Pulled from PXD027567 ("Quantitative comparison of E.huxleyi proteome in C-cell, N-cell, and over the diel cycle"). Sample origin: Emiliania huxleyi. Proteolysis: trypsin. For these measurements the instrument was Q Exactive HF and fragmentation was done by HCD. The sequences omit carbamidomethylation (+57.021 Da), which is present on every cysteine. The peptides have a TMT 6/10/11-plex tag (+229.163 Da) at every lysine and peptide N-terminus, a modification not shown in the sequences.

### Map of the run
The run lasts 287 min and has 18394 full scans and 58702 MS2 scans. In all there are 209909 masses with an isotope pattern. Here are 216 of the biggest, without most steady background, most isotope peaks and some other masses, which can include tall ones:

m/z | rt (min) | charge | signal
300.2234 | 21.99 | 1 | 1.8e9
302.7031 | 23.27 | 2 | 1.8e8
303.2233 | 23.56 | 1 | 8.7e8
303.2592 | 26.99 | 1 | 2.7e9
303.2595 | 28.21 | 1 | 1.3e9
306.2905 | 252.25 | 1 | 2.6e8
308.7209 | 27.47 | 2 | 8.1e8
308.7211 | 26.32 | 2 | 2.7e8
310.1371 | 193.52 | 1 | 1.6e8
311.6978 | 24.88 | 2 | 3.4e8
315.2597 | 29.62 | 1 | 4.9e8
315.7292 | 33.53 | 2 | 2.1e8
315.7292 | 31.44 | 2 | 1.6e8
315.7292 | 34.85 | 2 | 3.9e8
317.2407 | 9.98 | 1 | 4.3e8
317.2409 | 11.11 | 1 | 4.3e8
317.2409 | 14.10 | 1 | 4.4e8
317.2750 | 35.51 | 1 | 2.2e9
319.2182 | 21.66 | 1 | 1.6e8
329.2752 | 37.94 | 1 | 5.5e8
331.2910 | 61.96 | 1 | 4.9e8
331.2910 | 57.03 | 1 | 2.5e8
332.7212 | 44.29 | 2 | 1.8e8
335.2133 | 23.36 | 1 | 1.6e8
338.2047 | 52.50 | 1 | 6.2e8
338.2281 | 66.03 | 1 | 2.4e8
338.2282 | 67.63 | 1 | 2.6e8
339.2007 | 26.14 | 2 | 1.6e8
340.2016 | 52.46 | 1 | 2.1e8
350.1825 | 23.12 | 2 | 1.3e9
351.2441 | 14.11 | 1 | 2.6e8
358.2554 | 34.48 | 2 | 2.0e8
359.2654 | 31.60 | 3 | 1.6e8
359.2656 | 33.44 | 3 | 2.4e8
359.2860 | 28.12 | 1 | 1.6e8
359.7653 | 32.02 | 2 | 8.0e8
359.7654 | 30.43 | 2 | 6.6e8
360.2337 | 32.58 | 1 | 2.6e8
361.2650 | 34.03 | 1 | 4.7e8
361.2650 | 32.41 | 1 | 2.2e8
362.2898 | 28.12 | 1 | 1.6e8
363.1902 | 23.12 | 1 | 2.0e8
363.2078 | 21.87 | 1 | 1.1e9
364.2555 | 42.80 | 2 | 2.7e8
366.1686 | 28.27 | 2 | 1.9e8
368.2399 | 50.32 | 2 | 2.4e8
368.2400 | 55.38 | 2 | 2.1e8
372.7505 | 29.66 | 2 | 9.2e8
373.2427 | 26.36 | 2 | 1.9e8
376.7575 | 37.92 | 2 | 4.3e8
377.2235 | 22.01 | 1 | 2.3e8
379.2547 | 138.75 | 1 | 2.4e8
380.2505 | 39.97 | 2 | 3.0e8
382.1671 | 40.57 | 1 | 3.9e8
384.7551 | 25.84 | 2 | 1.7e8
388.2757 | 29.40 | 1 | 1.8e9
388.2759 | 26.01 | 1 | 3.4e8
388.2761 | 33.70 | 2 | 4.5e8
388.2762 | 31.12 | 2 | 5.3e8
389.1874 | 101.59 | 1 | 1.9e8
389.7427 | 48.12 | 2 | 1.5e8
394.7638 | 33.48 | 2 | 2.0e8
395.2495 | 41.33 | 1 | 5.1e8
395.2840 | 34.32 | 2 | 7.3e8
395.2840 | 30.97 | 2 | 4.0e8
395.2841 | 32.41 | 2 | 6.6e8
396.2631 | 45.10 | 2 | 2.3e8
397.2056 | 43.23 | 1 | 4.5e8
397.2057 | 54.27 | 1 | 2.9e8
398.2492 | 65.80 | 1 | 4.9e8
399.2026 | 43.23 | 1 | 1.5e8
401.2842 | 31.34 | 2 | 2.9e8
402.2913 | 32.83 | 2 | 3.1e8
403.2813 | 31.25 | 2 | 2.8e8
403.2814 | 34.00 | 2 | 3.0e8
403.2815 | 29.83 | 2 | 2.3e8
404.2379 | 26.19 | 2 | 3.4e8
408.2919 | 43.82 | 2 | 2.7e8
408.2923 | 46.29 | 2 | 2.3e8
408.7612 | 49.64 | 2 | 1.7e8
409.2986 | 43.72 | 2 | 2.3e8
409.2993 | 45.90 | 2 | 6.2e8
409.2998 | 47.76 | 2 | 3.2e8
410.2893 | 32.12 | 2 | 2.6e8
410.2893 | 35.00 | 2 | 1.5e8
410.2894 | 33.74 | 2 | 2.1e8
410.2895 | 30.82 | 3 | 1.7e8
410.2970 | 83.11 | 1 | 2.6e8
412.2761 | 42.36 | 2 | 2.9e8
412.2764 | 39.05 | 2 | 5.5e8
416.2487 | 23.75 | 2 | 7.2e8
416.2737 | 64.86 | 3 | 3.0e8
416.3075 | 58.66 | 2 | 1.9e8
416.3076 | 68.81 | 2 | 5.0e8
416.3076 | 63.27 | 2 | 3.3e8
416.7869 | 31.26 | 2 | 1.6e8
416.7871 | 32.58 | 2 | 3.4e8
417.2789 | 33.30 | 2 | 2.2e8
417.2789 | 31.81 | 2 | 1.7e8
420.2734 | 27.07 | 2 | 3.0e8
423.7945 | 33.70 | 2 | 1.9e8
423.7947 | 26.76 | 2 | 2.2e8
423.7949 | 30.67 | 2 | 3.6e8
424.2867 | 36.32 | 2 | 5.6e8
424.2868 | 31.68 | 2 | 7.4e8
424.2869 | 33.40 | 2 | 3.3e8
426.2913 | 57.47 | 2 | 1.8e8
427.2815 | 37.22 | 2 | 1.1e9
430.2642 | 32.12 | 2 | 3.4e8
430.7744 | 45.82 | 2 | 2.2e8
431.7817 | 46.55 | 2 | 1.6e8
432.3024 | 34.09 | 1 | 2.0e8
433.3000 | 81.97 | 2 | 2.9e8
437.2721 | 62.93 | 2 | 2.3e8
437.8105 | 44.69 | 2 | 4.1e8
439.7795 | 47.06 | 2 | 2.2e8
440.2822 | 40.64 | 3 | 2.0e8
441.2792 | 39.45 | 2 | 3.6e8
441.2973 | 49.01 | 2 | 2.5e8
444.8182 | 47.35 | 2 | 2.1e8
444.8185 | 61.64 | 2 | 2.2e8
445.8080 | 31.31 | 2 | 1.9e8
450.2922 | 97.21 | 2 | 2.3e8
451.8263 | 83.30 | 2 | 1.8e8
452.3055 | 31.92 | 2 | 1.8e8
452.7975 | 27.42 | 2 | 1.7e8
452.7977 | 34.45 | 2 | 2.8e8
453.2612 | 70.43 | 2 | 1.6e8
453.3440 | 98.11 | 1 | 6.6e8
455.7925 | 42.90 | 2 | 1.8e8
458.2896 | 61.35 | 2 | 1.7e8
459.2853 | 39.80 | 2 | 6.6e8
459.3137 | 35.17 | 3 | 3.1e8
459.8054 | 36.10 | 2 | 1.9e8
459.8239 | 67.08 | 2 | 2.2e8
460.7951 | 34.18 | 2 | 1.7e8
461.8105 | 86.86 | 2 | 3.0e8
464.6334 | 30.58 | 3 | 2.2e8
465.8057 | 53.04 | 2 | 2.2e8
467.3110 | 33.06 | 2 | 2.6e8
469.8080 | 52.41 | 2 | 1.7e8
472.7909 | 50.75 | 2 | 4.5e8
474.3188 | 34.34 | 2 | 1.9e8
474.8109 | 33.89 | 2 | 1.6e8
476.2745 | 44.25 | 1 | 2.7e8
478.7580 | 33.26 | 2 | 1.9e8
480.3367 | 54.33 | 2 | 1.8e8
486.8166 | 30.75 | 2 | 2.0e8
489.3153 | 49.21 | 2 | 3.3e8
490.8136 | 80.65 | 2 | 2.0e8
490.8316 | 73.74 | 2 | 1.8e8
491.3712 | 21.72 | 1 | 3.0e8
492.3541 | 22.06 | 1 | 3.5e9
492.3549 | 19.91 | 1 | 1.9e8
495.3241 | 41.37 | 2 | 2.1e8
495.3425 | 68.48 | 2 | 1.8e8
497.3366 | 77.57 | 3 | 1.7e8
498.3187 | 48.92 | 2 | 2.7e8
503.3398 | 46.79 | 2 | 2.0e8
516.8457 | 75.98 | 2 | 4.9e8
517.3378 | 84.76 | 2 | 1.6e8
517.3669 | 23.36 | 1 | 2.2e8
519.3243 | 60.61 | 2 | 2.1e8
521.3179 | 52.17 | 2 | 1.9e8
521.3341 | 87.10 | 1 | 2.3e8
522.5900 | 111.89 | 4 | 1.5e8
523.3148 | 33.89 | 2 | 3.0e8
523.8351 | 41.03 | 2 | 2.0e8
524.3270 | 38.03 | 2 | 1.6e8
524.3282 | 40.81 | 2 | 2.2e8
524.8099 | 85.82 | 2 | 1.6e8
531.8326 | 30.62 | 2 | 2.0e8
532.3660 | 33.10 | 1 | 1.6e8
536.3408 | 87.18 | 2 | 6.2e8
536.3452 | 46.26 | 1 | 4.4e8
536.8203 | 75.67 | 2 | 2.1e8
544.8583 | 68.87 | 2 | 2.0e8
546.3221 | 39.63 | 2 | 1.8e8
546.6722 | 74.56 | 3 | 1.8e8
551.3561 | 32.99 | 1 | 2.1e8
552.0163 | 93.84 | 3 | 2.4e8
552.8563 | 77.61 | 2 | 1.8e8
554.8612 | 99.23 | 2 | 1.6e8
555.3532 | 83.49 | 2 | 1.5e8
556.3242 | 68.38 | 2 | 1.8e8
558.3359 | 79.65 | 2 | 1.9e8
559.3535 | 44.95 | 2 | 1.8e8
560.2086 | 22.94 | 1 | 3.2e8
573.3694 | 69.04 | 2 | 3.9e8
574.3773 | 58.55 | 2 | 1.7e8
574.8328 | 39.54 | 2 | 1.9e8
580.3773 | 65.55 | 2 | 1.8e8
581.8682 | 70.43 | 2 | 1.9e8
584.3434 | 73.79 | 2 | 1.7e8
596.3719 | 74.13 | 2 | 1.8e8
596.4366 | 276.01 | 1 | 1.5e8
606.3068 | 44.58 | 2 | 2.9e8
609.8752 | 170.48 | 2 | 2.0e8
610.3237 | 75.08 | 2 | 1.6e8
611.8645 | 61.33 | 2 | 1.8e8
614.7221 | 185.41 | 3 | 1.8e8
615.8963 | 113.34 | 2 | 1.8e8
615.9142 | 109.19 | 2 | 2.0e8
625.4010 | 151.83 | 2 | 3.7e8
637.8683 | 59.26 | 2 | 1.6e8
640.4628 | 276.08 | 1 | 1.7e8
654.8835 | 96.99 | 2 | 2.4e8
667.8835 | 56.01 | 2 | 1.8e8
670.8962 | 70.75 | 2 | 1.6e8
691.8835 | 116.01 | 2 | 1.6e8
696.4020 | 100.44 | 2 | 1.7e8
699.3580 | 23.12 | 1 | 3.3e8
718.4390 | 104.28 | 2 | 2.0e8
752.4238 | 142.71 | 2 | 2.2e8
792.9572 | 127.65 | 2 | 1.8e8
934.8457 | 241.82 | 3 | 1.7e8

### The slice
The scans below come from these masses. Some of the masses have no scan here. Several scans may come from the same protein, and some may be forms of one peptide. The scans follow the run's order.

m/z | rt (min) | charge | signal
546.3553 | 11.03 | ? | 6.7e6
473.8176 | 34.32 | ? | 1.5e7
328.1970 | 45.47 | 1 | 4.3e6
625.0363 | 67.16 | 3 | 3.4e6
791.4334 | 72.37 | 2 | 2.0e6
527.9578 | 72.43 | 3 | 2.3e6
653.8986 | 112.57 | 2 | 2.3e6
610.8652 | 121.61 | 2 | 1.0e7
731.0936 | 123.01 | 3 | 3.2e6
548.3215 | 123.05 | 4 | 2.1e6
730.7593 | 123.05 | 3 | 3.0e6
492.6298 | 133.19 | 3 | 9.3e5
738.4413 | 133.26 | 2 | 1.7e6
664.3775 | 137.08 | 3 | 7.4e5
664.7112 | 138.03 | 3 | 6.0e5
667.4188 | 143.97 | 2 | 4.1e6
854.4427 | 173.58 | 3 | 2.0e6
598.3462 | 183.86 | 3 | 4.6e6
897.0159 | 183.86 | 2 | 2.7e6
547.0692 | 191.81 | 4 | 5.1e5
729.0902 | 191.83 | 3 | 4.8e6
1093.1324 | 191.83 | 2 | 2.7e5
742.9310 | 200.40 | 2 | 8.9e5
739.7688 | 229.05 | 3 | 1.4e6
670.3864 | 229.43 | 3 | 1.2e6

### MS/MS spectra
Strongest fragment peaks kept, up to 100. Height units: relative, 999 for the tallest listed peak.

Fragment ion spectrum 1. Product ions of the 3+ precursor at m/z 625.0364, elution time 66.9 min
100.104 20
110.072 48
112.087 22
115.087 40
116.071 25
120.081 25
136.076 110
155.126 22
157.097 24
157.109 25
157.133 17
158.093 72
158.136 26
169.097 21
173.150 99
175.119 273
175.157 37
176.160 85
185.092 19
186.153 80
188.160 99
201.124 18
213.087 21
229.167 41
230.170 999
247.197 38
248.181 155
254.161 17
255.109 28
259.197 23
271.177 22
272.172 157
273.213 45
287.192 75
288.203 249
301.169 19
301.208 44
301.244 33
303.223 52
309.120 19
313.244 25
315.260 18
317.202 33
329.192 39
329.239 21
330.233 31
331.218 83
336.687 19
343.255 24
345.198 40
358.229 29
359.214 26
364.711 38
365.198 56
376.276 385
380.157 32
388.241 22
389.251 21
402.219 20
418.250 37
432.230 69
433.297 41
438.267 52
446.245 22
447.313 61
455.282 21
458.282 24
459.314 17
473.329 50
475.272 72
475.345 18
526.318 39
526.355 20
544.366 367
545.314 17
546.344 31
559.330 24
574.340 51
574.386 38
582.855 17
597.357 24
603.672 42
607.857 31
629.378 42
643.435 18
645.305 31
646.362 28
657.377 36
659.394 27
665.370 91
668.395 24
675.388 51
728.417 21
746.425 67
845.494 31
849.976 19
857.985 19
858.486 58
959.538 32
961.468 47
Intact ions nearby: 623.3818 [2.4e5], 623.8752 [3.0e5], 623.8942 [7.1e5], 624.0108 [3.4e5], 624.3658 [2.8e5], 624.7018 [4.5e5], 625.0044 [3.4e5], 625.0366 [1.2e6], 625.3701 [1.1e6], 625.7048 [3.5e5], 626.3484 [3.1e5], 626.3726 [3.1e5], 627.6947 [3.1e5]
Peptide candidates: {"TSGVTAVGGVRDPAK": "high, 99%"}
Source protein: NAD(P)-binding domain-containing protein (EHUX00137_LOCUS42243, A0A7S3X2J7)
What each peak is:
376.276 y1
447.313 y2
544.366 y3
659.394 y4
331.218 b1
418.250 b2
475.272 b3
574.340 b4
675.388 b5
746.425 b6
845.494 b7
959.538 b9
607.857 b11++
665.370 b12++
526.355 y3-H2O
657.377 b5-H2O
303.223 a1
546.344 a4
112.087 imm. R-NH3
230.170 whole tag

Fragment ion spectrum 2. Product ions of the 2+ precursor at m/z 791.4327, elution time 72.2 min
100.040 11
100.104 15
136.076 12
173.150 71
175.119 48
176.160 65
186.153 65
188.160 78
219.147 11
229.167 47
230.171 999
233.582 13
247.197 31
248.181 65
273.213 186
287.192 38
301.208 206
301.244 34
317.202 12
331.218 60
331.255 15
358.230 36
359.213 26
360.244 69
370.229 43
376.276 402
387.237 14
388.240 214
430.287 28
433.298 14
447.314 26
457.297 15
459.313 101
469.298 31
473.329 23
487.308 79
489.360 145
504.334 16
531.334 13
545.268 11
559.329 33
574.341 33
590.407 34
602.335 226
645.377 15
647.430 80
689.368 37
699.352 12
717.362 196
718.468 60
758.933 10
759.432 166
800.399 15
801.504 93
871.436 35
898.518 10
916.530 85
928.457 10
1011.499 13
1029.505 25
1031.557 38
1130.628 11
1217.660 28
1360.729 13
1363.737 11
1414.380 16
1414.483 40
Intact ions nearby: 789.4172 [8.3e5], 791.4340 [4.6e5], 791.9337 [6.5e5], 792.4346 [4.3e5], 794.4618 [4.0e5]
Peptide candidates: {"ASVDDM[Oxidation]AGTLK": "high, 99%"}
Source protein: NAD(P)-binding domain-containing protein (EHUX00137_LOCUS42243, A0A7S3X2J7)
What each peak is:
376.276 y1
489.360 y2
590.407 y3
647.430 y4
718.468 y5
301.208 b1
388.240 b2
487.308 b3
602.335 b4
717.362 b5
801.504 y6-CH4SO
916.530 y7-CH4SO
1031.557 y8-CH4SO
1130.628 y9-CH4SO
1217.660 y10-CH4SO
370.229 b2-H2O
469.298 b3-H2O
699.352 b5-H2O
800.399 b6-CH4SO
871.436 b7-CH4SO
928.457 b8-CH4SO
1029.505 b9-CH4SO
273.213 a1
360.244 a2
459.313 a3
574.341 a4
689.368 a5
759.432 precursor-CH4SO++
230.171 whole tag

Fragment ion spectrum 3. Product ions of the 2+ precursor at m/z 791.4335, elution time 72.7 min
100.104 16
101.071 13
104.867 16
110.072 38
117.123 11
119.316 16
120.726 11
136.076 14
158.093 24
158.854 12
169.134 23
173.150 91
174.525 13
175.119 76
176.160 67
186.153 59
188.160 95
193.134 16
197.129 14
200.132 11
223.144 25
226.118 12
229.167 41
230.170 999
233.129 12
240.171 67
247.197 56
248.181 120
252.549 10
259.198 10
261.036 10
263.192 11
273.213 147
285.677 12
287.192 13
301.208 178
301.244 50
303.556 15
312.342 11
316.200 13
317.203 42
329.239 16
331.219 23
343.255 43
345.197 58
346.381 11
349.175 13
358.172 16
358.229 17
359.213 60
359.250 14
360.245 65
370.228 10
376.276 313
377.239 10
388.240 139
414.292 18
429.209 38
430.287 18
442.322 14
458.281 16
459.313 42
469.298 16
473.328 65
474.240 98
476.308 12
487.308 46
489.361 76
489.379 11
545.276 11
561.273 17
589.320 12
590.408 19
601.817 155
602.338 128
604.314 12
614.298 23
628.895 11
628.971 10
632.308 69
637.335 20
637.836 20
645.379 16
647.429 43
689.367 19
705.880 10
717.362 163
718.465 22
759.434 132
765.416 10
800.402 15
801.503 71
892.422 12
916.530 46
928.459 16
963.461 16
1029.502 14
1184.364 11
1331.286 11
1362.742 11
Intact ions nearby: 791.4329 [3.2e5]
The same precursor as scan 2. Shared peaks include scan 2's b3, b4, b5, y1, y2, y3, y4 and y5.
Peptide candidates: {"ASVDDM[Oxidation]AGTLK": "high, 99%"}
Source protein: NAD(P)-binding domain-containing protein (EHUX00137_LOCUS42243, A0A7S3X2J7)
What each peak is:
376.276 y1
489.361 y2
590.408 y3
647.429 y4
718.465 y5
301.208 b1
388.240 b2
487.308 b3
602.338 b4
717.362 b5
359.250 y1-NH3
801.503 y6-CH4SO
916.530 y7-CH4SO
370.228 b2-H2O
469.298 b3-H2O
800.402 b6-CH4SO
928.459 b8-CH4SO
1029.502 b9-CH4SO
273.213 a1
360.245 a2
459.313 a3
689.367 a5
759.434 precursor-CH4SO++
230.170 whole tag

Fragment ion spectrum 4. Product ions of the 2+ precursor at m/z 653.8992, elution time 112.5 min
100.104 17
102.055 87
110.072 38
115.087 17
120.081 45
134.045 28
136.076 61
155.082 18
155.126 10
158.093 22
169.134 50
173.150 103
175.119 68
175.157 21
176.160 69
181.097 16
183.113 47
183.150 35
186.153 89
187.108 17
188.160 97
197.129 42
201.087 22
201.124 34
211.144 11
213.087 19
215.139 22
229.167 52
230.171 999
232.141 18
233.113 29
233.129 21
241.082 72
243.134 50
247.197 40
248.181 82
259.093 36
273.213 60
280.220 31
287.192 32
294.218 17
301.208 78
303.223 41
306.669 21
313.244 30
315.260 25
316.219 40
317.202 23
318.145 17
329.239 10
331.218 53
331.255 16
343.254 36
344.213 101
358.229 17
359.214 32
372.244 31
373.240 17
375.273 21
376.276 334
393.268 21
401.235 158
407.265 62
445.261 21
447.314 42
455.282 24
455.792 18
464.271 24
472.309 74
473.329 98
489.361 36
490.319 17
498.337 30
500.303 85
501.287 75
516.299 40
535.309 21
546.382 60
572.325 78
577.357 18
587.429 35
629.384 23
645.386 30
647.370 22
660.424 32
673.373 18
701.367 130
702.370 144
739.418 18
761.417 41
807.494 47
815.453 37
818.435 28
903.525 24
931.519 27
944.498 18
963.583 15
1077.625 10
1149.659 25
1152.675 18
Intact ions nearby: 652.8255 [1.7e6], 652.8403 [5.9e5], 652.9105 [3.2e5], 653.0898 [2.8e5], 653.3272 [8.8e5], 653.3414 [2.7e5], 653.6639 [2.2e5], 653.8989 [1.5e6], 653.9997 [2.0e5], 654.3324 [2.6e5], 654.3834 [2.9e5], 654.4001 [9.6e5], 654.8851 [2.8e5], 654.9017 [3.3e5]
Peptide candidates: {"NGVFNGLK": "high, 99%"}
Source protein: NAD(P)-binding domain-containing protein (EHUX00137_LOCUS42243, A0A7S3X2J7)
What each peak is:
376.276 y1
489.361 y2
546.382 y3
660.424 y4
807.494 y5
963.583 y7
344.213 b1
401.235 b2
500.303 b3
647.370 b4
761.417 b5
818.435 b6
931.519 b7
316.219 a1
373.240 a2
472.309 a3
903.525 a7
645.386 precursor-NH3++
120.081 imm. F
230.171 whole tag

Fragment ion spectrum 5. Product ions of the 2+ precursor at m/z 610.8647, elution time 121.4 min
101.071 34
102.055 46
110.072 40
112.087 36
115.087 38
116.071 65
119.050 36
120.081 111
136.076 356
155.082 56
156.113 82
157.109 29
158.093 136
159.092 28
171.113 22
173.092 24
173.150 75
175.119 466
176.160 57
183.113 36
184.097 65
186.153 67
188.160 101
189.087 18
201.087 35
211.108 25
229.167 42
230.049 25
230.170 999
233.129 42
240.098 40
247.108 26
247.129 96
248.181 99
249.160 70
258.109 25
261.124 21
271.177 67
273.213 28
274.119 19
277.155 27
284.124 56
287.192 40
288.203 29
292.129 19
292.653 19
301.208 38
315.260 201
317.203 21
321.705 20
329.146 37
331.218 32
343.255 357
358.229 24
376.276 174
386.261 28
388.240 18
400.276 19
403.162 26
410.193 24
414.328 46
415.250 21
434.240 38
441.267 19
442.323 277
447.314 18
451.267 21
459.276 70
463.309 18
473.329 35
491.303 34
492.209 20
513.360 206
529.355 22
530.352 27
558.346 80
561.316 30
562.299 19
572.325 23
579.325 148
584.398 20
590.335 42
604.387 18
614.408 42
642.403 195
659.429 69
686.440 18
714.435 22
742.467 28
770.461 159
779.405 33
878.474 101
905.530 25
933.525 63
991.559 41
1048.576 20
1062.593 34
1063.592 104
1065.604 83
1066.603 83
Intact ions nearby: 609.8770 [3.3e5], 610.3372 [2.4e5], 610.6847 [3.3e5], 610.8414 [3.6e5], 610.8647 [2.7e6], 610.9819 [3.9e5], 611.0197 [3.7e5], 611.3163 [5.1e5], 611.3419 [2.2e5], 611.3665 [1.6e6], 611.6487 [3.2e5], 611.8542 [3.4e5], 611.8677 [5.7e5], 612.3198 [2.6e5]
Peptide candidates: {"LVAEQYLR": "high, 99%"}
Source protein: NAD(P)-binding domain-containing protein (EHUX00137_LOCUS42243, A0A7S3X2J7)
What each peak is:
175.119 y1
288.203 y2
451.267 y3
579.325 y4
779.405 y6
878.474 y7
343.255 b1
442.323 b2
513.360 b3
642.403 b4
770.461 b5
933.525 b6
157.109 y1-H2O
158.093 y1-NH3
271.177 y2-NH3
434.240 y3-NH3
561.316 y4-H2O
562.299 y4-NH3
315.260 a1
414.328 a2
614.408 a4
742.467 a5
905.530 a6
171.113 internal VA
173.092 internal AE-CO
201.087 internal AE
240.098 internal EQ-H2O
249.160 internal YL-CO
258.109 internal EQ
277.155 internal YL
292.129 internal QY
329.146 internal AEQ
492.209 internal AEQY
101.071 imm. Q
102.055 imm. E
112.087 imm. R-NH3
136.076 imm. Y
230.170 whole tag

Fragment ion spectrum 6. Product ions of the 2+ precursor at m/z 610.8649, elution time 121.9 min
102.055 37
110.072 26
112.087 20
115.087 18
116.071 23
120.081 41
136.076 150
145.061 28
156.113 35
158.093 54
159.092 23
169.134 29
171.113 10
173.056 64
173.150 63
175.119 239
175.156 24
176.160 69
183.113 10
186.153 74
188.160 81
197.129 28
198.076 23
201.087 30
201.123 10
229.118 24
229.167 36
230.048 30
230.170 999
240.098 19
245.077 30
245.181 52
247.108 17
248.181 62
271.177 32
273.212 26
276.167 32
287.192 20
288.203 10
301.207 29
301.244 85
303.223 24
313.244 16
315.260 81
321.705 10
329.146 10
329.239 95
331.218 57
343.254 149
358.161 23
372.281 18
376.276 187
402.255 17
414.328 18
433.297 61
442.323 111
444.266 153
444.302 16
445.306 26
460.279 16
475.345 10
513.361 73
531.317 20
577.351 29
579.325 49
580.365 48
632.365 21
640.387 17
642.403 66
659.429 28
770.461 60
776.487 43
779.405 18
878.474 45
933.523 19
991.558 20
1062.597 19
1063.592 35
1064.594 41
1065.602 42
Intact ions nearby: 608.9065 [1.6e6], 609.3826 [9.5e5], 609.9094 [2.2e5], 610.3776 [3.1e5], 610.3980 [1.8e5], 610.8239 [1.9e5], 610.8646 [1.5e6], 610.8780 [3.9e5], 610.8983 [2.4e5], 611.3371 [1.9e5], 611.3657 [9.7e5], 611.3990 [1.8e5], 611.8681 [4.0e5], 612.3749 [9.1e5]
The same precursor as scan 5. The peaks in common include that scan's b4, b5, b6, y1, y2, y4, y6 and y7.
Peptide candidates: {"LVAEQYLR": "high, 99%"}
Source protein: NAD(P)-binding domain-containing protein (EHUX00137_LOCUS42243, A0A7S3X2J7)
What each peak is:
175.119 y1
288.203 y2
579.325 y4
779.405 y6
878.474 y7
343.254 b1
442.323 b2
513.361 b3
642.403 b4
770.461 b5
933.523 b6
158.093 y1-NH3
271.177 y2-NH3
315.260 a1
414.328 a2
329.146 internal AEQ
102.055 imm. E
112.087 imm. R-NH3
136.076 imm. Y
230.170 whole tag

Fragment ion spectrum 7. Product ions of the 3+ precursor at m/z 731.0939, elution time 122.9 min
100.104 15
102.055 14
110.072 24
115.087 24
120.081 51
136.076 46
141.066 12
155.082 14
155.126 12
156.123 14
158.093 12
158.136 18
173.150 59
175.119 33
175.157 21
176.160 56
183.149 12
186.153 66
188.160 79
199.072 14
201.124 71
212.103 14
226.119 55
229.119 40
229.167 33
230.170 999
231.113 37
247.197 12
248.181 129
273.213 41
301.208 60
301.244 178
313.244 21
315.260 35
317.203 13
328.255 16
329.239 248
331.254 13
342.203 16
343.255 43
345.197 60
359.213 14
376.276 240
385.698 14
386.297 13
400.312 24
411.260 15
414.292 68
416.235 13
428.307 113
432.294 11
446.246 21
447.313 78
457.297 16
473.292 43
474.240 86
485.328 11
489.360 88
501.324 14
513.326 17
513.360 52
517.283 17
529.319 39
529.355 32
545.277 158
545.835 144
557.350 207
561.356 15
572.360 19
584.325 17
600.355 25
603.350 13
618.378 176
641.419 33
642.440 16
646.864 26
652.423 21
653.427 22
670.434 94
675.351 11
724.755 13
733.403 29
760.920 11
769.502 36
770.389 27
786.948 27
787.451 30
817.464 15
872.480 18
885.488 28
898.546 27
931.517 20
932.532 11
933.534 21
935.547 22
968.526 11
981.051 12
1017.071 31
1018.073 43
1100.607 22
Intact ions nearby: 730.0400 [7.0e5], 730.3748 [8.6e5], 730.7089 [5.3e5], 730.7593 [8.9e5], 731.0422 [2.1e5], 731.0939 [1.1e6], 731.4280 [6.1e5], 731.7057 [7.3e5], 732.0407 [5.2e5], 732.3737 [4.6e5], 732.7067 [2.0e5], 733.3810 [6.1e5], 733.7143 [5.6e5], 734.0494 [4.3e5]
Peptide candidates: {"VVEIVESDKDGNAK as its M+1 isotope": "high, 99%"}
Source protein: NAD(P)-binding domain-containing protein (EHUX00137_LOCUS42243, A0A7S3X2J7)
What each peak is:
376.276 y1
447.313 y2
561.356 y3
618.378 y4
733.403 y5
545.835 y6++
603.350 y7++
646.864 y8++
760.920 y10++
817.464 y11++
931.517 y13++
329.239 b1
428.307 b2
557.350 b3
670.434 b4
769.502 b5
898.546 b6
1100.607 b8
786.948 b10++
872.480 b12++
652.423 b4-H2O
301.244 a1
400.312 a2
529.355 a3
642.440 a4
724.755 precursor-H2O+++
342.203 internal VEI
675.351 internal SDKD
102.055 imm. E
230.170 whole tag
653.427 b4-H2O isotope
787.451 b10++ isotope

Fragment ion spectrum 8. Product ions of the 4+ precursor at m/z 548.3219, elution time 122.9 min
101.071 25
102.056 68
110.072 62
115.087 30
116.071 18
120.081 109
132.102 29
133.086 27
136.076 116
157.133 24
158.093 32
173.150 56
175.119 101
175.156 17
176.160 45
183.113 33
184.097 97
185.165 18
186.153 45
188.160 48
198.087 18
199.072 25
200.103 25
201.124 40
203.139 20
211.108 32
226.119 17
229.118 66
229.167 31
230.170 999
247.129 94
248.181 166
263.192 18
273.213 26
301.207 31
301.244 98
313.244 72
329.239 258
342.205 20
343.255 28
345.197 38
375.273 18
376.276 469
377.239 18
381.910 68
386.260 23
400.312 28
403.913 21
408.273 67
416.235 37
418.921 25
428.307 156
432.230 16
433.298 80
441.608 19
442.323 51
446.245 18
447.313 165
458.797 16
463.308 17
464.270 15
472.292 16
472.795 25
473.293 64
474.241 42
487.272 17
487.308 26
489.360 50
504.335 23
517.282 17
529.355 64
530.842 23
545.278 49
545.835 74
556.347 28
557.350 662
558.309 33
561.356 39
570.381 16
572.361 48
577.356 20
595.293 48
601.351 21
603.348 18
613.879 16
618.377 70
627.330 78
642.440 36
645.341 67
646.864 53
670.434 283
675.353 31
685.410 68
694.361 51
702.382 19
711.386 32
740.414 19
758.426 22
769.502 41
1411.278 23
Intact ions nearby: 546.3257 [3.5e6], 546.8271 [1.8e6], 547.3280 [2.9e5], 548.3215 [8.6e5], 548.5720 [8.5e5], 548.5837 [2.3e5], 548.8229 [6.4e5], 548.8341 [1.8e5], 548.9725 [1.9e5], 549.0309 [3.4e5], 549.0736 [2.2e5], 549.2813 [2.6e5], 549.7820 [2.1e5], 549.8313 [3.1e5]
Peptide candidates: {"VVEIVESDKDGNAK": "high, 99%"}
Source protein: NAD(P)-binding domain-containing protein (EHUX00137_LOCUS42243, A0A7S3X2J7)
What each peak is:
376.276 y1
447.313 y2
561.356 y3
618.377 y4
545.835 y6++
603.348 y7++
646.864 y8++
711.386 y9++
329.239 b1
428.307 b2
557.350 b3
670.434 b4
769.502 b5
601.351 y4-NH3
702.382 y9-H2O++
301.244 a1
400.312 a2
529.355 a3
642.440 a4
342.205 internal VEI
645.341 internal DKDG
675.353 internal SDKD
102.056 imm. E
230.170 whole tag

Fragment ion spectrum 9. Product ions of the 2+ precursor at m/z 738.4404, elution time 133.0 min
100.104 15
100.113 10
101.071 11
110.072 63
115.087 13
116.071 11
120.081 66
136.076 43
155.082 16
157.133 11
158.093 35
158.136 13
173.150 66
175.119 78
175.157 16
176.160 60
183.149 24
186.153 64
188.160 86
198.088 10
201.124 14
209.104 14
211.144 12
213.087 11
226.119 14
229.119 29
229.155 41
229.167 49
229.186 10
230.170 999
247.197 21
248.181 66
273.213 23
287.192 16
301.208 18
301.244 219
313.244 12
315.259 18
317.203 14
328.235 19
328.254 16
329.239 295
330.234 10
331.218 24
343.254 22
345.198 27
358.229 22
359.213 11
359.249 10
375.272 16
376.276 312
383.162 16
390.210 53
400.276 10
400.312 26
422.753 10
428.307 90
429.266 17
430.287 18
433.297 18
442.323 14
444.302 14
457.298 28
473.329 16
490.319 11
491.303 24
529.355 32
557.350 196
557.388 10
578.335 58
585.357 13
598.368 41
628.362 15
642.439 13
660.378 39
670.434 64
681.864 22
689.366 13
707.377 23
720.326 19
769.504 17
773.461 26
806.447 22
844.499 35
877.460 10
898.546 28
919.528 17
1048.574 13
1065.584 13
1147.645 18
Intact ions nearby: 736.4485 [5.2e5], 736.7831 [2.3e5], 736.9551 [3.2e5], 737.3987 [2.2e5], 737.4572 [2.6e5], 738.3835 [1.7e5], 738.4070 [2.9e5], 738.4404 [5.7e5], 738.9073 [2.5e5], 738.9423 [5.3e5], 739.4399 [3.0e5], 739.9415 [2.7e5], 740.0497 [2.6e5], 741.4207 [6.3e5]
Relative to scan 8, this peptide measures about 714.39 Da lighter. The peaks in common include that scan's b1, b2, b3, b4, b5 and y1.
Peptide candidates: {"VVEIVESDK": "high, 99%"}
Source protein: NAD(P)-binding domain-containing protein (EHUX00137_LOCUS42243, A0A7S3X2J7)
What each peak is:
376.276 y1
491.303 y2
578.335 y3
707.377 y4
806.447 y5
919.528 y6
1048.574 y7
1147.645 y8
329.239 b1
428.307 b2
557.350 b3
670.434 b4
769.504 b5
898.546 b6
359.249 y1-NH3
689.366 y4-H2O
301.244 a1
400.312 a2
529.355 a3
642.439 a4
230.170 whole tag

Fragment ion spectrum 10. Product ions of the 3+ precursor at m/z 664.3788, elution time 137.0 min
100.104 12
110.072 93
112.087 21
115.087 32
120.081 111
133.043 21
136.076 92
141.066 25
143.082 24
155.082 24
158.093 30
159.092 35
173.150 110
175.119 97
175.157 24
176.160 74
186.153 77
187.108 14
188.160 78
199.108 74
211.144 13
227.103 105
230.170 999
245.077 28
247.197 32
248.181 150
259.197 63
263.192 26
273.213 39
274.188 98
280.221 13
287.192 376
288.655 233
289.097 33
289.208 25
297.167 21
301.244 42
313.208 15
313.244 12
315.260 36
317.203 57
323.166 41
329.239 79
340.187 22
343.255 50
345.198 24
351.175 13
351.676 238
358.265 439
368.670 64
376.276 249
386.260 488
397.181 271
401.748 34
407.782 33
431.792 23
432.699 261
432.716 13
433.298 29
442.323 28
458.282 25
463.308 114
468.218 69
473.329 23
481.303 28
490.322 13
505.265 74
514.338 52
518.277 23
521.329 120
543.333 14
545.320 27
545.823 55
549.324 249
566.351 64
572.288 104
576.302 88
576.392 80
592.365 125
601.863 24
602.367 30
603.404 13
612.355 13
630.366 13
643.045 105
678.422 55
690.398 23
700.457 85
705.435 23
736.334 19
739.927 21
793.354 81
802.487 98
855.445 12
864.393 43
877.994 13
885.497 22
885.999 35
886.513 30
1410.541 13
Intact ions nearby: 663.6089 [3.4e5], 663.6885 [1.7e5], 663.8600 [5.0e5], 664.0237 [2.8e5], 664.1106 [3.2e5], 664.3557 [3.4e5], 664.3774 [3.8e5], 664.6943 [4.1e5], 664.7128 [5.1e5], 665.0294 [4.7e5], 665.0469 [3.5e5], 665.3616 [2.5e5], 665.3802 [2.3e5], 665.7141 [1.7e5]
Peptide candidates: {"SGM[Oxidation]DWTIVRPGGLK": "low, 40%"}
Source protein: NAD(P)-binding domain-containing protein (EHUX00137_LOCUS42243, A0A7S3X2J7), if the peptide is right
What each peak is:
376.276 y1
603.404 y4
700.457 y5
678.422 y10++
317.203 b1
358.265 y1-H2O
572.288 b4-CH4SO
289.208 a1
643.045 precursor-CH4SO+++
112.087 imm. R-NH3
159.092 imm. W
230.170 whole tag

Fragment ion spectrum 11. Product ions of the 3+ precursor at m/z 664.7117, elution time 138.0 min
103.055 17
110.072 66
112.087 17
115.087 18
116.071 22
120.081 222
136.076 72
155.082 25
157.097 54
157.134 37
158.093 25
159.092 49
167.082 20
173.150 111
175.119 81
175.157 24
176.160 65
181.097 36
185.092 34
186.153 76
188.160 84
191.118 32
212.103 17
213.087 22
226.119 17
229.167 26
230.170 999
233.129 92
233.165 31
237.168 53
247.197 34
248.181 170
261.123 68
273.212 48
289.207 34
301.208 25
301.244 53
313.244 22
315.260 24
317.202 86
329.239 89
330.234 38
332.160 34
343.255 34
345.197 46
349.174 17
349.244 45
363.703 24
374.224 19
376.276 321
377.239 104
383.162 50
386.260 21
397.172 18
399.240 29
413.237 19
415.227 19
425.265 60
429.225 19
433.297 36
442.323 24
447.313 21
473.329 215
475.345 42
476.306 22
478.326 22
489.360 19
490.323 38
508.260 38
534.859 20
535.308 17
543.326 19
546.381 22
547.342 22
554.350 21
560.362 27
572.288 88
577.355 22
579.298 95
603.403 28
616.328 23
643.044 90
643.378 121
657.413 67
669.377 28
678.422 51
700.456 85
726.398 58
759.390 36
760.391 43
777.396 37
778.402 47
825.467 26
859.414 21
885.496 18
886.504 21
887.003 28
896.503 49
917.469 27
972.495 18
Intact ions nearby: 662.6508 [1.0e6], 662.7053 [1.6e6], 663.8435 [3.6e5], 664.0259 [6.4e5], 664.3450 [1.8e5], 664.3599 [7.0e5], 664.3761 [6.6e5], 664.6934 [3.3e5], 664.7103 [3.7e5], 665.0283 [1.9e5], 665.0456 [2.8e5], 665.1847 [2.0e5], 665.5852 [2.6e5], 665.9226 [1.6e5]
Peptide candidates: {"SGM[Oxidation]DWTIVRPGGLK as its M+1 isotope": "fairly high, 90%"}
Source protein: NAD(P)-binding domain-containing protein (EHUX00137_LOCUS42243, A0A7S3X2J7)
What each peak is:
376.276 y1
489.360 y2
546.381 y3
603.403 y4
700.456 y5
534.859 y8++
678.422 y10++
317.202 b1
374.224 b2
572.288 b4-CH4SO
859.414 b6-CH4SO
972.495 b7-CH4SO
289.207 a1
643.044 precursor-CH4SO+++
112.087 imm. R-NH3
159.092 imm. W
230.170 whole tag
643.378 precursor-CH4SO+++ isotope

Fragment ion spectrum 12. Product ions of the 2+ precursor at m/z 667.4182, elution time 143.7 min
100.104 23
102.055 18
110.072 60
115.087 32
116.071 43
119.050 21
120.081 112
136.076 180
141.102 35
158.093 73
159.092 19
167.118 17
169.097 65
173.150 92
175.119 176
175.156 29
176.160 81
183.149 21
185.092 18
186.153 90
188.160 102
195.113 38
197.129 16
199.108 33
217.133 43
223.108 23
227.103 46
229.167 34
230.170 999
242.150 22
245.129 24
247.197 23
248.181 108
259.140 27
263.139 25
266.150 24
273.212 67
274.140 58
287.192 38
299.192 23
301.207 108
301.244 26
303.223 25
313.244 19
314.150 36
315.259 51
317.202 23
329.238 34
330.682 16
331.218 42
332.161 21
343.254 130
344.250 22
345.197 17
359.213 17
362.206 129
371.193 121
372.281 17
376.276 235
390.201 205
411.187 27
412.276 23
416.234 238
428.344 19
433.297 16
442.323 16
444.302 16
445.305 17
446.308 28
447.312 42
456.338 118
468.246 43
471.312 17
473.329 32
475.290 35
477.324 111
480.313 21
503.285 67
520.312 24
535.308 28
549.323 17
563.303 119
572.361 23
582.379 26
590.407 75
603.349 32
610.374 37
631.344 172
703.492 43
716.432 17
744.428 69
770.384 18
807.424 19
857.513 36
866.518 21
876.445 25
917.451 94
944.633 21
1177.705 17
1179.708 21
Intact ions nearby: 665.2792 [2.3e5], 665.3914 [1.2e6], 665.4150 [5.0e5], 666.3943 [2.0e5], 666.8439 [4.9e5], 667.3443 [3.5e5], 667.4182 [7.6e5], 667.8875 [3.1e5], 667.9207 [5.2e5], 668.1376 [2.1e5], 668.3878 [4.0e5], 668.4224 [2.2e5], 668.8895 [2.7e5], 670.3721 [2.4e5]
Peptide candidates: {"CLQLLTK": "high, 99%"}
Source protein: NAD(P)-binding domain-containing protein (EHUX00137_LOCUS42243, A0A7S3X2J7)
What each peak is:
376.276 y1
477.324 y2
590.407 y3
703.492 y4
944.633 y6
390.201 b1
503.285 b2
631.344 b3
744.428 b4
857.513 b5
362.206 a1
475.290 a2
603.349 a3
716.432 a4
230.170 whole tag

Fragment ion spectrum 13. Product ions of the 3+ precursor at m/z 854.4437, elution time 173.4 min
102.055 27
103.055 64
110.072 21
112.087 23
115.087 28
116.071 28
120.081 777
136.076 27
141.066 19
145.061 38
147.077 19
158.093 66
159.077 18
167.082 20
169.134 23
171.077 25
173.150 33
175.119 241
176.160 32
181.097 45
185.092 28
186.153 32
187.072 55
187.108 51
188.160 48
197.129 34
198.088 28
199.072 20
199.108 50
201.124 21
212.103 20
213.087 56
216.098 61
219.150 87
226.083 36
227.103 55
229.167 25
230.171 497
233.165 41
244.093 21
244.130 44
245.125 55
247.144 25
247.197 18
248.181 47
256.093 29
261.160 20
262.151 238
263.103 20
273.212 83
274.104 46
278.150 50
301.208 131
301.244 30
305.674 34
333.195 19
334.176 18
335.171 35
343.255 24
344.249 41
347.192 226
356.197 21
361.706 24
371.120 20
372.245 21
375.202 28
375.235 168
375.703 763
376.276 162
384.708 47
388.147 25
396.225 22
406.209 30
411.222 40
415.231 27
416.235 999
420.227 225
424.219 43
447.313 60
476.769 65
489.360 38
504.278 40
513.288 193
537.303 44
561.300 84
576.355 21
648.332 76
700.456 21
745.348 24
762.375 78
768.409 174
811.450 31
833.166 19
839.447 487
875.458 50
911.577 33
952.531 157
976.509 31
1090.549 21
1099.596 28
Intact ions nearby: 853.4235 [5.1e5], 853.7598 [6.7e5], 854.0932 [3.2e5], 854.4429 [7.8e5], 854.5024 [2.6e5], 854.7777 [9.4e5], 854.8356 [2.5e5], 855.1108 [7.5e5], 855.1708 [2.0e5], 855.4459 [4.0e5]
Peptide candidates: {"ADPPTGALFVSGENTLNSGEISR": "high, 99%"}
Source protein: NAD(P)-binding domain-containing protein (EHUX00137_LOCUS42243, A0A7S3X2J7)
What each peak is:
175.119 y1
262.151 y2
375.235 y3
504.278 y4
561.300 y5
648.332 y6
762.375 y7
875.458 y8
976.509 y9
1090.549 y10
301.208 b1
416.235 b2
513.288 b3
768.409 b6
839.447 b7
952.531 b8
1099.596 b9
158.093 y1-NH3
245.125 y2-NH3
244.130 y4-NH3++
745.348 y7-NH3
273.212 a1
811.450 a7
141.066 internal TG-H2O
145.061 internal SG
159.077 internal TG
181.097 internal PT-H2O
185.092 internal DP-CO
187.072 internal GE
187.108 internal VS
198.088 internal NT-H2O
199.108 internal PT
201.124 internal IS
213.087 internal DP
216.098 internal NT
219.150 internal FV-CO
226.083 internal EN-H2O
233.165 internal LF-CO
244.093 internal EN
247.144 internal FV
256.093 internal SGE-H2O
261.160 internal LF
274.104 internal SGE
334.176 internal FVS
388.147 internal SGEN
424.219 internal PPTGA
537.303 internal PPTGAL
102.055 imm. E
112.087 imm. R-NH3
120.081 imm. F
230.171 whole tag

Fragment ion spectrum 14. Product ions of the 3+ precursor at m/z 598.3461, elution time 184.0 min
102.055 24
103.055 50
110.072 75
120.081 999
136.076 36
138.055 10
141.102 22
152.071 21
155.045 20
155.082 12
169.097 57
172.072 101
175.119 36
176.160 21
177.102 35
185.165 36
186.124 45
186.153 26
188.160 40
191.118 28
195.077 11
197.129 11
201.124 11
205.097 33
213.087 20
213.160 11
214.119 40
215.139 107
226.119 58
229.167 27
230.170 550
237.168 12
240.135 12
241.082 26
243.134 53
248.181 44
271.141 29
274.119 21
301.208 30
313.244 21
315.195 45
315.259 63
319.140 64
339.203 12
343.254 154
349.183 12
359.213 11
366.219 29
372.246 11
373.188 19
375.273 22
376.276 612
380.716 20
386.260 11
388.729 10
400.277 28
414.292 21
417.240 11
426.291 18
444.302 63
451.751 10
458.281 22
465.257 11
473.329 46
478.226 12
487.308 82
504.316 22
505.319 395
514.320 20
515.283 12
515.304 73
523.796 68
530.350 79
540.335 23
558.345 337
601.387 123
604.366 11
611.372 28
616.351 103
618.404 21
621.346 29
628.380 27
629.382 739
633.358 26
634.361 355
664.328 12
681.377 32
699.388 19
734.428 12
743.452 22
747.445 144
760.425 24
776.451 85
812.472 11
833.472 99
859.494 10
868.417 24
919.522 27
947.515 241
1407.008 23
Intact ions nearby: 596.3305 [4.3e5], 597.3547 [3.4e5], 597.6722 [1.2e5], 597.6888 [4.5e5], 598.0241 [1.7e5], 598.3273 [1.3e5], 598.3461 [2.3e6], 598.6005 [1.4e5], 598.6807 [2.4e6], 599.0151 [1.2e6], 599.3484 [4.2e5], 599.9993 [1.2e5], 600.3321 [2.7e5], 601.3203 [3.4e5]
Peptide candidates: {"ITNAFGNVLEEK": "high, 99%"}
Source protein: NAD(P)-binding domain-containing protein (EHUX00137_LOCUS42243, A0A7S3X2J7)
What each peak is:
376.276 y1
505.319 y2
634.361 y3
747.445 y4
343.254 b1
444.302 b2
558.345 b3
629.382 b4
776.451 b5
833.472 b6
947.515 b7
487.308 y2-H2O
616.351 y3-H2O
426.291 b2-H2O
540.335 b3-H2O
611.372 b4-H2O
315.259 a1
530.350 a3
601.387 a4
919.522 a7
172.072 internal GN
177.102 internal FG-CO
185.165 internal VL-CO
186.124 internal NV-CO
205.097 internal FG
213.160 internal VL
214.119 internal NV
215.139 internal LE-CO
243.134 internal LE
271.141 internal GNV
319.140 internal FGN
102.055 imm. E
120.081 imm. F
230.170 whole tag

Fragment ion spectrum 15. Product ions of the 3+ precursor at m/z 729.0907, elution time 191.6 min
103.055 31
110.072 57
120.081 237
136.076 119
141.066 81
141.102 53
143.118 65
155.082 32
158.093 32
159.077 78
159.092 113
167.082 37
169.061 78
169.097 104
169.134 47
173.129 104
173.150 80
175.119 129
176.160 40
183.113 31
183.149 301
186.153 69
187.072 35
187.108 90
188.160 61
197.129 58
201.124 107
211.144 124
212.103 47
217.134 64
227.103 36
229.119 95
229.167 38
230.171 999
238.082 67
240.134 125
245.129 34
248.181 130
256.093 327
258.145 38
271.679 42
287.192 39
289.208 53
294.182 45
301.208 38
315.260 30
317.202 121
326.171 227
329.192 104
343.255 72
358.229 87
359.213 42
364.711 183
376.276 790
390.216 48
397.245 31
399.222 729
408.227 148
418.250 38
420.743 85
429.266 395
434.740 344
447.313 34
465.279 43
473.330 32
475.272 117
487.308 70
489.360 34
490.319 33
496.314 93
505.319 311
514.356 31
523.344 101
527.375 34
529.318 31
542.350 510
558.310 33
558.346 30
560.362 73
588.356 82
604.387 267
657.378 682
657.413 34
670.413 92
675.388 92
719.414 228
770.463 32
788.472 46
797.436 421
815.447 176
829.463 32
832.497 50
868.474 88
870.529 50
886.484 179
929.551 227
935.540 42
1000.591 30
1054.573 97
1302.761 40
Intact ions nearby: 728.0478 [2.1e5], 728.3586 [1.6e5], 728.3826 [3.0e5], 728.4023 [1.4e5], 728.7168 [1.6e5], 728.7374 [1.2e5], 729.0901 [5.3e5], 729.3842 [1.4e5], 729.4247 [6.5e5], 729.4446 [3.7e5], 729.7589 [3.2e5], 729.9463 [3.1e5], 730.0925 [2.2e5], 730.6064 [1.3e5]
Peptide candidates: {"GAAIDASAVSLAPLDVEK": "high, 99%"}
Source protein: NAD(P)-binding domain-containing protein (EHUX00137_LOCUS42243, A0A7S3X2J7)
What each peak is:
376.276 y1
505.319 y2
604.387 y3
719.414 y4
832.497 y5
929.551 y6
465.279 y6++
1000.591 y7
287.192 b1
358.229 b2
429.266 b3
542.350 b4
657.378 b5
815.447 b7
886.484 b8
487.308 y2-H2O
294.182 y3-NH3++
797.436 b7-H2O
868.474 b8-H2O
1054.573 b10-H2O
514.356 a4
240.134 internal SAV-H2O
258.145 internal SAV
326.171 internal PLD
230.171 whole tag
Probably co-isolated: STGISLFFK [z=2] - b2 418.250, b3 475.272, y2 523.344, b4 588.356, y3 670.413, b5 675.388, b6 788.472, y5 870.529, b7 935.540

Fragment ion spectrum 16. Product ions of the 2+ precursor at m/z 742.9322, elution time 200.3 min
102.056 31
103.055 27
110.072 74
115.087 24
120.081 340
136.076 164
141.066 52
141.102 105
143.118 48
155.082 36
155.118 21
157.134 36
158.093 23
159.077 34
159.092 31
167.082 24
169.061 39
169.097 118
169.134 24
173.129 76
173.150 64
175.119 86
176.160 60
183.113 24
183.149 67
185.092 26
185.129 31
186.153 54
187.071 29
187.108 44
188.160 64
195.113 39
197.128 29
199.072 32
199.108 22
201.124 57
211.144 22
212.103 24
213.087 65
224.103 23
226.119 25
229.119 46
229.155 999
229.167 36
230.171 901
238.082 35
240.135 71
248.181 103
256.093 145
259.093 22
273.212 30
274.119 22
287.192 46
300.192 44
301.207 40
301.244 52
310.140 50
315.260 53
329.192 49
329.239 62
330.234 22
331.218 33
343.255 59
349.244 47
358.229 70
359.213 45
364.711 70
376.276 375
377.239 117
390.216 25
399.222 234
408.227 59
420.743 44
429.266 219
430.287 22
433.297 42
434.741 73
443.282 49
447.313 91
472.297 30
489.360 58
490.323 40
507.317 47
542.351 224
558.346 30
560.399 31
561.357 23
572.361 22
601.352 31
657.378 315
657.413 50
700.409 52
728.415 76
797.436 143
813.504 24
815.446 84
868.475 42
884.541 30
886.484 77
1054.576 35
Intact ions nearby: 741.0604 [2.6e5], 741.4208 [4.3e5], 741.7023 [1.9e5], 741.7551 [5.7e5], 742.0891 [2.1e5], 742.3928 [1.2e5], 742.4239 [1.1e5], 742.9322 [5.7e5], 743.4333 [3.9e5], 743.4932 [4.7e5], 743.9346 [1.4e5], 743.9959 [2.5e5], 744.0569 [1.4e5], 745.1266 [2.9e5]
Against scan 15, the neutral mass is about 700.40 Da lighter. Recurring here: scan 15's b1, b2, b3, b4, b5, b7 and b8. Moved by the same mass: that scan's y6 to 229.155 (y2 here), y7 to 300.192 (y3 here).
Peptide candidates: {"GAAIDASAVSLAPL": "high, 99%"}
Source protein: NAD(P)-binding domain-containing protein (EHUX00137_LOCUS42243, A0A7S3X2J7)
What each peak is:
229.155 y2
300.192 y3
287.192 b1
358.229 b2
429.266 b3
542.351 b4
657.378 b5
728.415 b6
815.446 b7
886.484 b8
211.144 y2-H2O
797.436 b7-H2O
868.475 b8-H2O
1054.576 b10-H2O
330.234 a2
230.171 whole tag

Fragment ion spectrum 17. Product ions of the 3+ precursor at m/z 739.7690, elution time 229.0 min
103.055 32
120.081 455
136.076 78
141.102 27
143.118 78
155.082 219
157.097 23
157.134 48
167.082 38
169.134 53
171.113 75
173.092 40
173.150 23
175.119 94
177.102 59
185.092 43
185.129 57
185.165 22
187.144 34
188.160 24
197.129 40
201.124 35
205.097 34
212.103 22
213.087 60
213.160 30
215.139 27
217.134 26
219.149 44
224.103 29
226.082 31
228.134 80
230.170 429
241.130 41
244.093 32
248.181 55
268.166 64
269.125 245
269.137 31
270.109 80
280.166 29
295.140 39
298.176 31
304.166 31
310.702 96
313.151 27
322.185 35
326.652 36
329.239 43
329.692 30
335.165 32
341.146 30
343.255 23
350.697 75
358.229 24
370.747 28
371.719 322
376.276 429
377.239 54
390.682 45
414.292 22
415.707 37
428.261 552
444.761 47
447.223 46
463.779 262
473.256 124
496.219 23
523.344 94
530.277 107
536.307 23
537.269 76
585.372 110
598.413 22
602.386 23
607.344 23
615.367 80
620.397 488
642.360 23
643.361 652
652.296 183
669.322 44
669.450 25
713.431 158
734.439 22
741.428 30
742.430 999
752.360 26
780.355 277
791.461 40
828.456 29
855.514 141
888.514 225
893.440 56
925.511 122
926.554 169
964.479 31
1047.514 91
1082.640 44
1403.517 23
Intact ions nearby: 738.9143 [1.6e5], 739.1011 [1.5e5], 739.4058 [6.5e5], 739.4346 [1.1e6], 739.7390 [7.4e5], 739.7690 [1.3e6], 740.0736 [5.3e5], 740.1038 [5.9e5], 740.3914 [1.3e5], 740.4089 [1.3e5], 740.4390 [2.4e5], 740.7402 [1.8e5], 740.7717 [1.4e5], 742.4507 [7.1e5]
Peptide candidates: {"GADGLVIAVGFVPGNPFK as its M+1 isotope": "high, 99%"}
Source protein: NAD(P)-binding domain-containing protein (EHUX00137_LOCUS42243, A0A7S3X2J7)
What each peak is:
376.276 y1
523.344 y2
620.397 y3
310.702 y3++
734.439 y4
791.461 y5
888.514 y6
444.761 y6++
358.229 b2
473.256 b3
530.277 b4
643.361 b5
742.430 b6
855.514 b7
926.554 b8
1082.640 b10
602.386 y3-H2O
615.367 a5
143.118 internal GL-CO
155.082 internal PG
157.097 internal VG
157.134 internal IA-CO
169.134 internal VP-CO
171.113 internal GL
177.102 internal GF-CO
185.129 internal IA
185.165 internal LV-CO
197.129 internal VP
205.097 internal GF
212.103 internal NP
213.160 internal LV
228.134 internal AVG
244.093 internal ADG
269.125 internal PGN
304.166 internal VGF
120.081 imm. F
230.170 whole tag

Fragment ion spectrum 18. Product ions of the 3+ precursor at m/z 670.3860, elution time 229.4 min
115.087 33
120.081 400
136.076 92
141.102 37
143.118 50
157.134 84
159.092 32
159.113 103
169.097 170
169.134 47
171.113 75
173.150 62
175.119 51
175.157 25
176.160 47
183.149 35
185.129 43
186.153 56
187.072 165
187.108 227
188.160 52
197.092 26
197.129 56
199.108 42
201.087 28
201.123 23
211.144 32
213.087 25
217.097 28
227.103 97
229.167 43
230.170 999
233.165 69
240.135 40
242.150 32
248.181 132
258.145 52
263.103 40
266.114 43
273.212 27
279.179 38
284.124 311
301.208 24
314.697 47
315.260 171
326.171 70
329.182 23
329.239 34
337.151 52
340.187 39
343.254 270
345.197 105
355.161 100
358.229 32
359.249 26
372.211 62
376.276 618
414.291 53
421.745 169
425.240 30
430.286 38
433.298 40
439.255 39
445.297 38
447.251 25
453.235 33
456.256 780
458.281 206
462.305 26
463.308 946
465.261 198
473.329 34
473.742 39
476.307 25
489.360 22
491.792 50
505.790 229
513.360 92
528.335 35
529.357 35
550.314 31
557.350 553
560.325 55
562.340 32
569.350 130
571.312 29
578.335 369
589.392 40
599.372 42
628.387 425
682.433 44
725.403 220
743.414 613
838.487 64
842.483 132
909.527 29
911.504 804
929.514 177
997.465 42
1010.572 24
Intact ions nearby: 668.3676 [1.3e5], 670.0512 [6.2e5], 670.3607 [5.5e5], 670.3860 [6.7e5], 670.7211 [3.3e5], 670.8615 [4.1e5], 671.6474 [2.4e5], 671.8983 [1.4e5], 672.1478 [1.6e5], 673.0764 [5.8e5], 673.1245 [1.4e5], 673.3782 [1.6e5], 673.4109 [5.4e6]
Peptide candidates: {"DLVADVSVAALFDSK as its M+1 isotope": "high, 99%"}
Source protein: NAD(P)-binding domain-containing protein (EHUX00137_LOCUS42243, A0A7S3X2J7)
What each peak is:
376.276 y1
463.308 y2
578.335 y3
725.403 y4
838.487 y5
909.527 y6
345.197 b1
458.281 b2
557.350 b3
628.387 b4
743.414 b5
842.483 b6
929.514 b7
359.249 y1-NH3
445.297 y2-H2O
560.325 y3-H2O
911.504 b7-H2O
1010.572 b8-H2O
430.286 a2
529.357 a3
143.118 internal VA-CO
157.134 internal AL-CO
159.113 internal VS-CO
169.097 internal VS-H2O
171.113 internal VA
185.129 internal AL
187.072 internal AD
187.108 internal VS
240.135 internal SVA-H2O
242.150 internal VAA
258.145 internal SVA
263.103 internal FD
329.182 internal SVAA
120.081 imm. F
230.170 whole tag

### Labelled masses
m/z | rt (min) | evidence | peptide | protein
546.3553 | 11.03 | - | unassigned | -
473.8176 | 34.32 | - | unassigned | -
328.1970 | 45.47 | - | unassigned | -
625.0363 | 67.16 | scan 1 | TSGVTAVGGVRDPAK | NAD(P)-binding domain-containing protein (A0A7S3X2J7)
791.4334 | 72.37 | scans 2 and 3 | ASVDDM[Oxidation]AGTLK | NAD(P)-binding domain-containing protein (A0A7S3X2J7)
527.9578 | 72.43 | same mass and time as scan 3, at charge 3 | ASVDDM[Oxidation]AGTLK | NAD(P)-binding domain-containing protein (A0A7S3X2J7)
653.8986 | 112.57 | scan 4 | NGVFNGLK | NAD(P)-binding domain-containing protein (A0A7S3X2J7)
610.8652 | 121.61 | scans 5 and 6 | LVAEQYLR | NAD(P)-binding domain-containing protein (A0A7S3X2J7)
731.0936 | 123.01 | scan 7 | VVEIVESDKDGNAK as its M+1 isotope | NAD(P)-binding domain-containing protein (A0A7S3X2J7)
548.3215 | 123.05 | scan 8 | VVEIVESDKDGNAK | NAD(P)-binding domain-containing protein (A0A7S3X2J7)
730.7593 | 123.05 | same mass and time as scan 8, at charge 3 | VVEIVESDKDGNAK | NAD(P)-binding domain-containing protein (A0A7S3X2J7)
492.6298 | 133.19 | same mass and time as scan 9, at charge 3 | VVEIVESDK | NAD(P)-binding domain-containing protein (A0A7S3X2J7)
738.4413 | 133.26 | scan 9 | VVEIVESDK | NAD(P)-binding domain-containing protein (A0A7S3X2J7)
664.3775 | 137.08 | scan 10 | SGM[Oxidation]DWTIVRPGGLK (only a guess) | NAD(P)-binding domain-containing protein (A0A7S3X2J7), if the peptide is right
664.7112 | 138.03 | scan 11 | SGM[Oxidation]DWTIVRPGGLK as its M+1 isotope | NAD(P)-binding domain-containing protein (A0A7S3X2J7)
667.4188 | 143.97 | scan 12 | CLQLLTK | NAD(P)-binding domain-containing protein (A0A7S3X2J7)
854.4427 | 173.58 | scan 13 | ADPPTGALFVSGENTLNSGEISR | NAD(P)-binding domain-containing protein (A0A7S3X2J7)
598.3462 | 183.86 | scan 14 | ITNAFGNVLEEK | NAD(P)-binding domain-containing protein (A0A7S3X2J7)
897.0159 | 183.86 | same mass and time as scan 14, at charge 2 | ITNAFGNVLEEK | NAD(P)-binding domain-containing protein (A0A7S3X2J7)
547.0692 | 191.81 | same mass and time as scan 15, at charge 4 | GAAIDASAVSLAPLDVEK | NAD(P)-binding domain-containing protein (A0A7S3X2J7)
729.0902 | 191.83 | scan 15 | GAAIDASAVSLAPLDVEK | NAD(P)-binding domain-containing protein (A0A7S3X2J7)
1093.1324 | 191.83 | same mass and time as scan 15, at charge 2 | GAAIDASAVSLAPLDVEK | NAD(P)-binding domain-containing protein (A0A7S3X2J7)
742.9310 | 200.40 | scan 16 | GAAIDASAVSLAPL | NAD(P)-binding domain-containing protein (A0A7S3X2J7)
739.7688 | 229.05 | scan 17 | GADGLVIAVGFVPGNPFK as its M+1 isotope | NAD(P)-binding domain-containing protein (A0A7S3X2J7)
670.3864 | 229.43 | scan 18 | DLVADVSVAALFDSK as its M+1 isotope | NAD(P)-binding domain-containing protein (A0A7S3X2J7)

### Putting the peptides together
- Scans 1, 2, 3, 4, 5, 6, 7, 8, 9, 11, 12, 13, 14, 15, 16, 17 and 18: 14 peptides of NAD(P)-binding domain-containing protein (EHUX00137_LOCUS42243, A0A7S3X2J7). These scans cover residues 107-128, 148-194, 245-264, 266-317 and 322-343 of its 344 residues. Scan 10 may belong here too.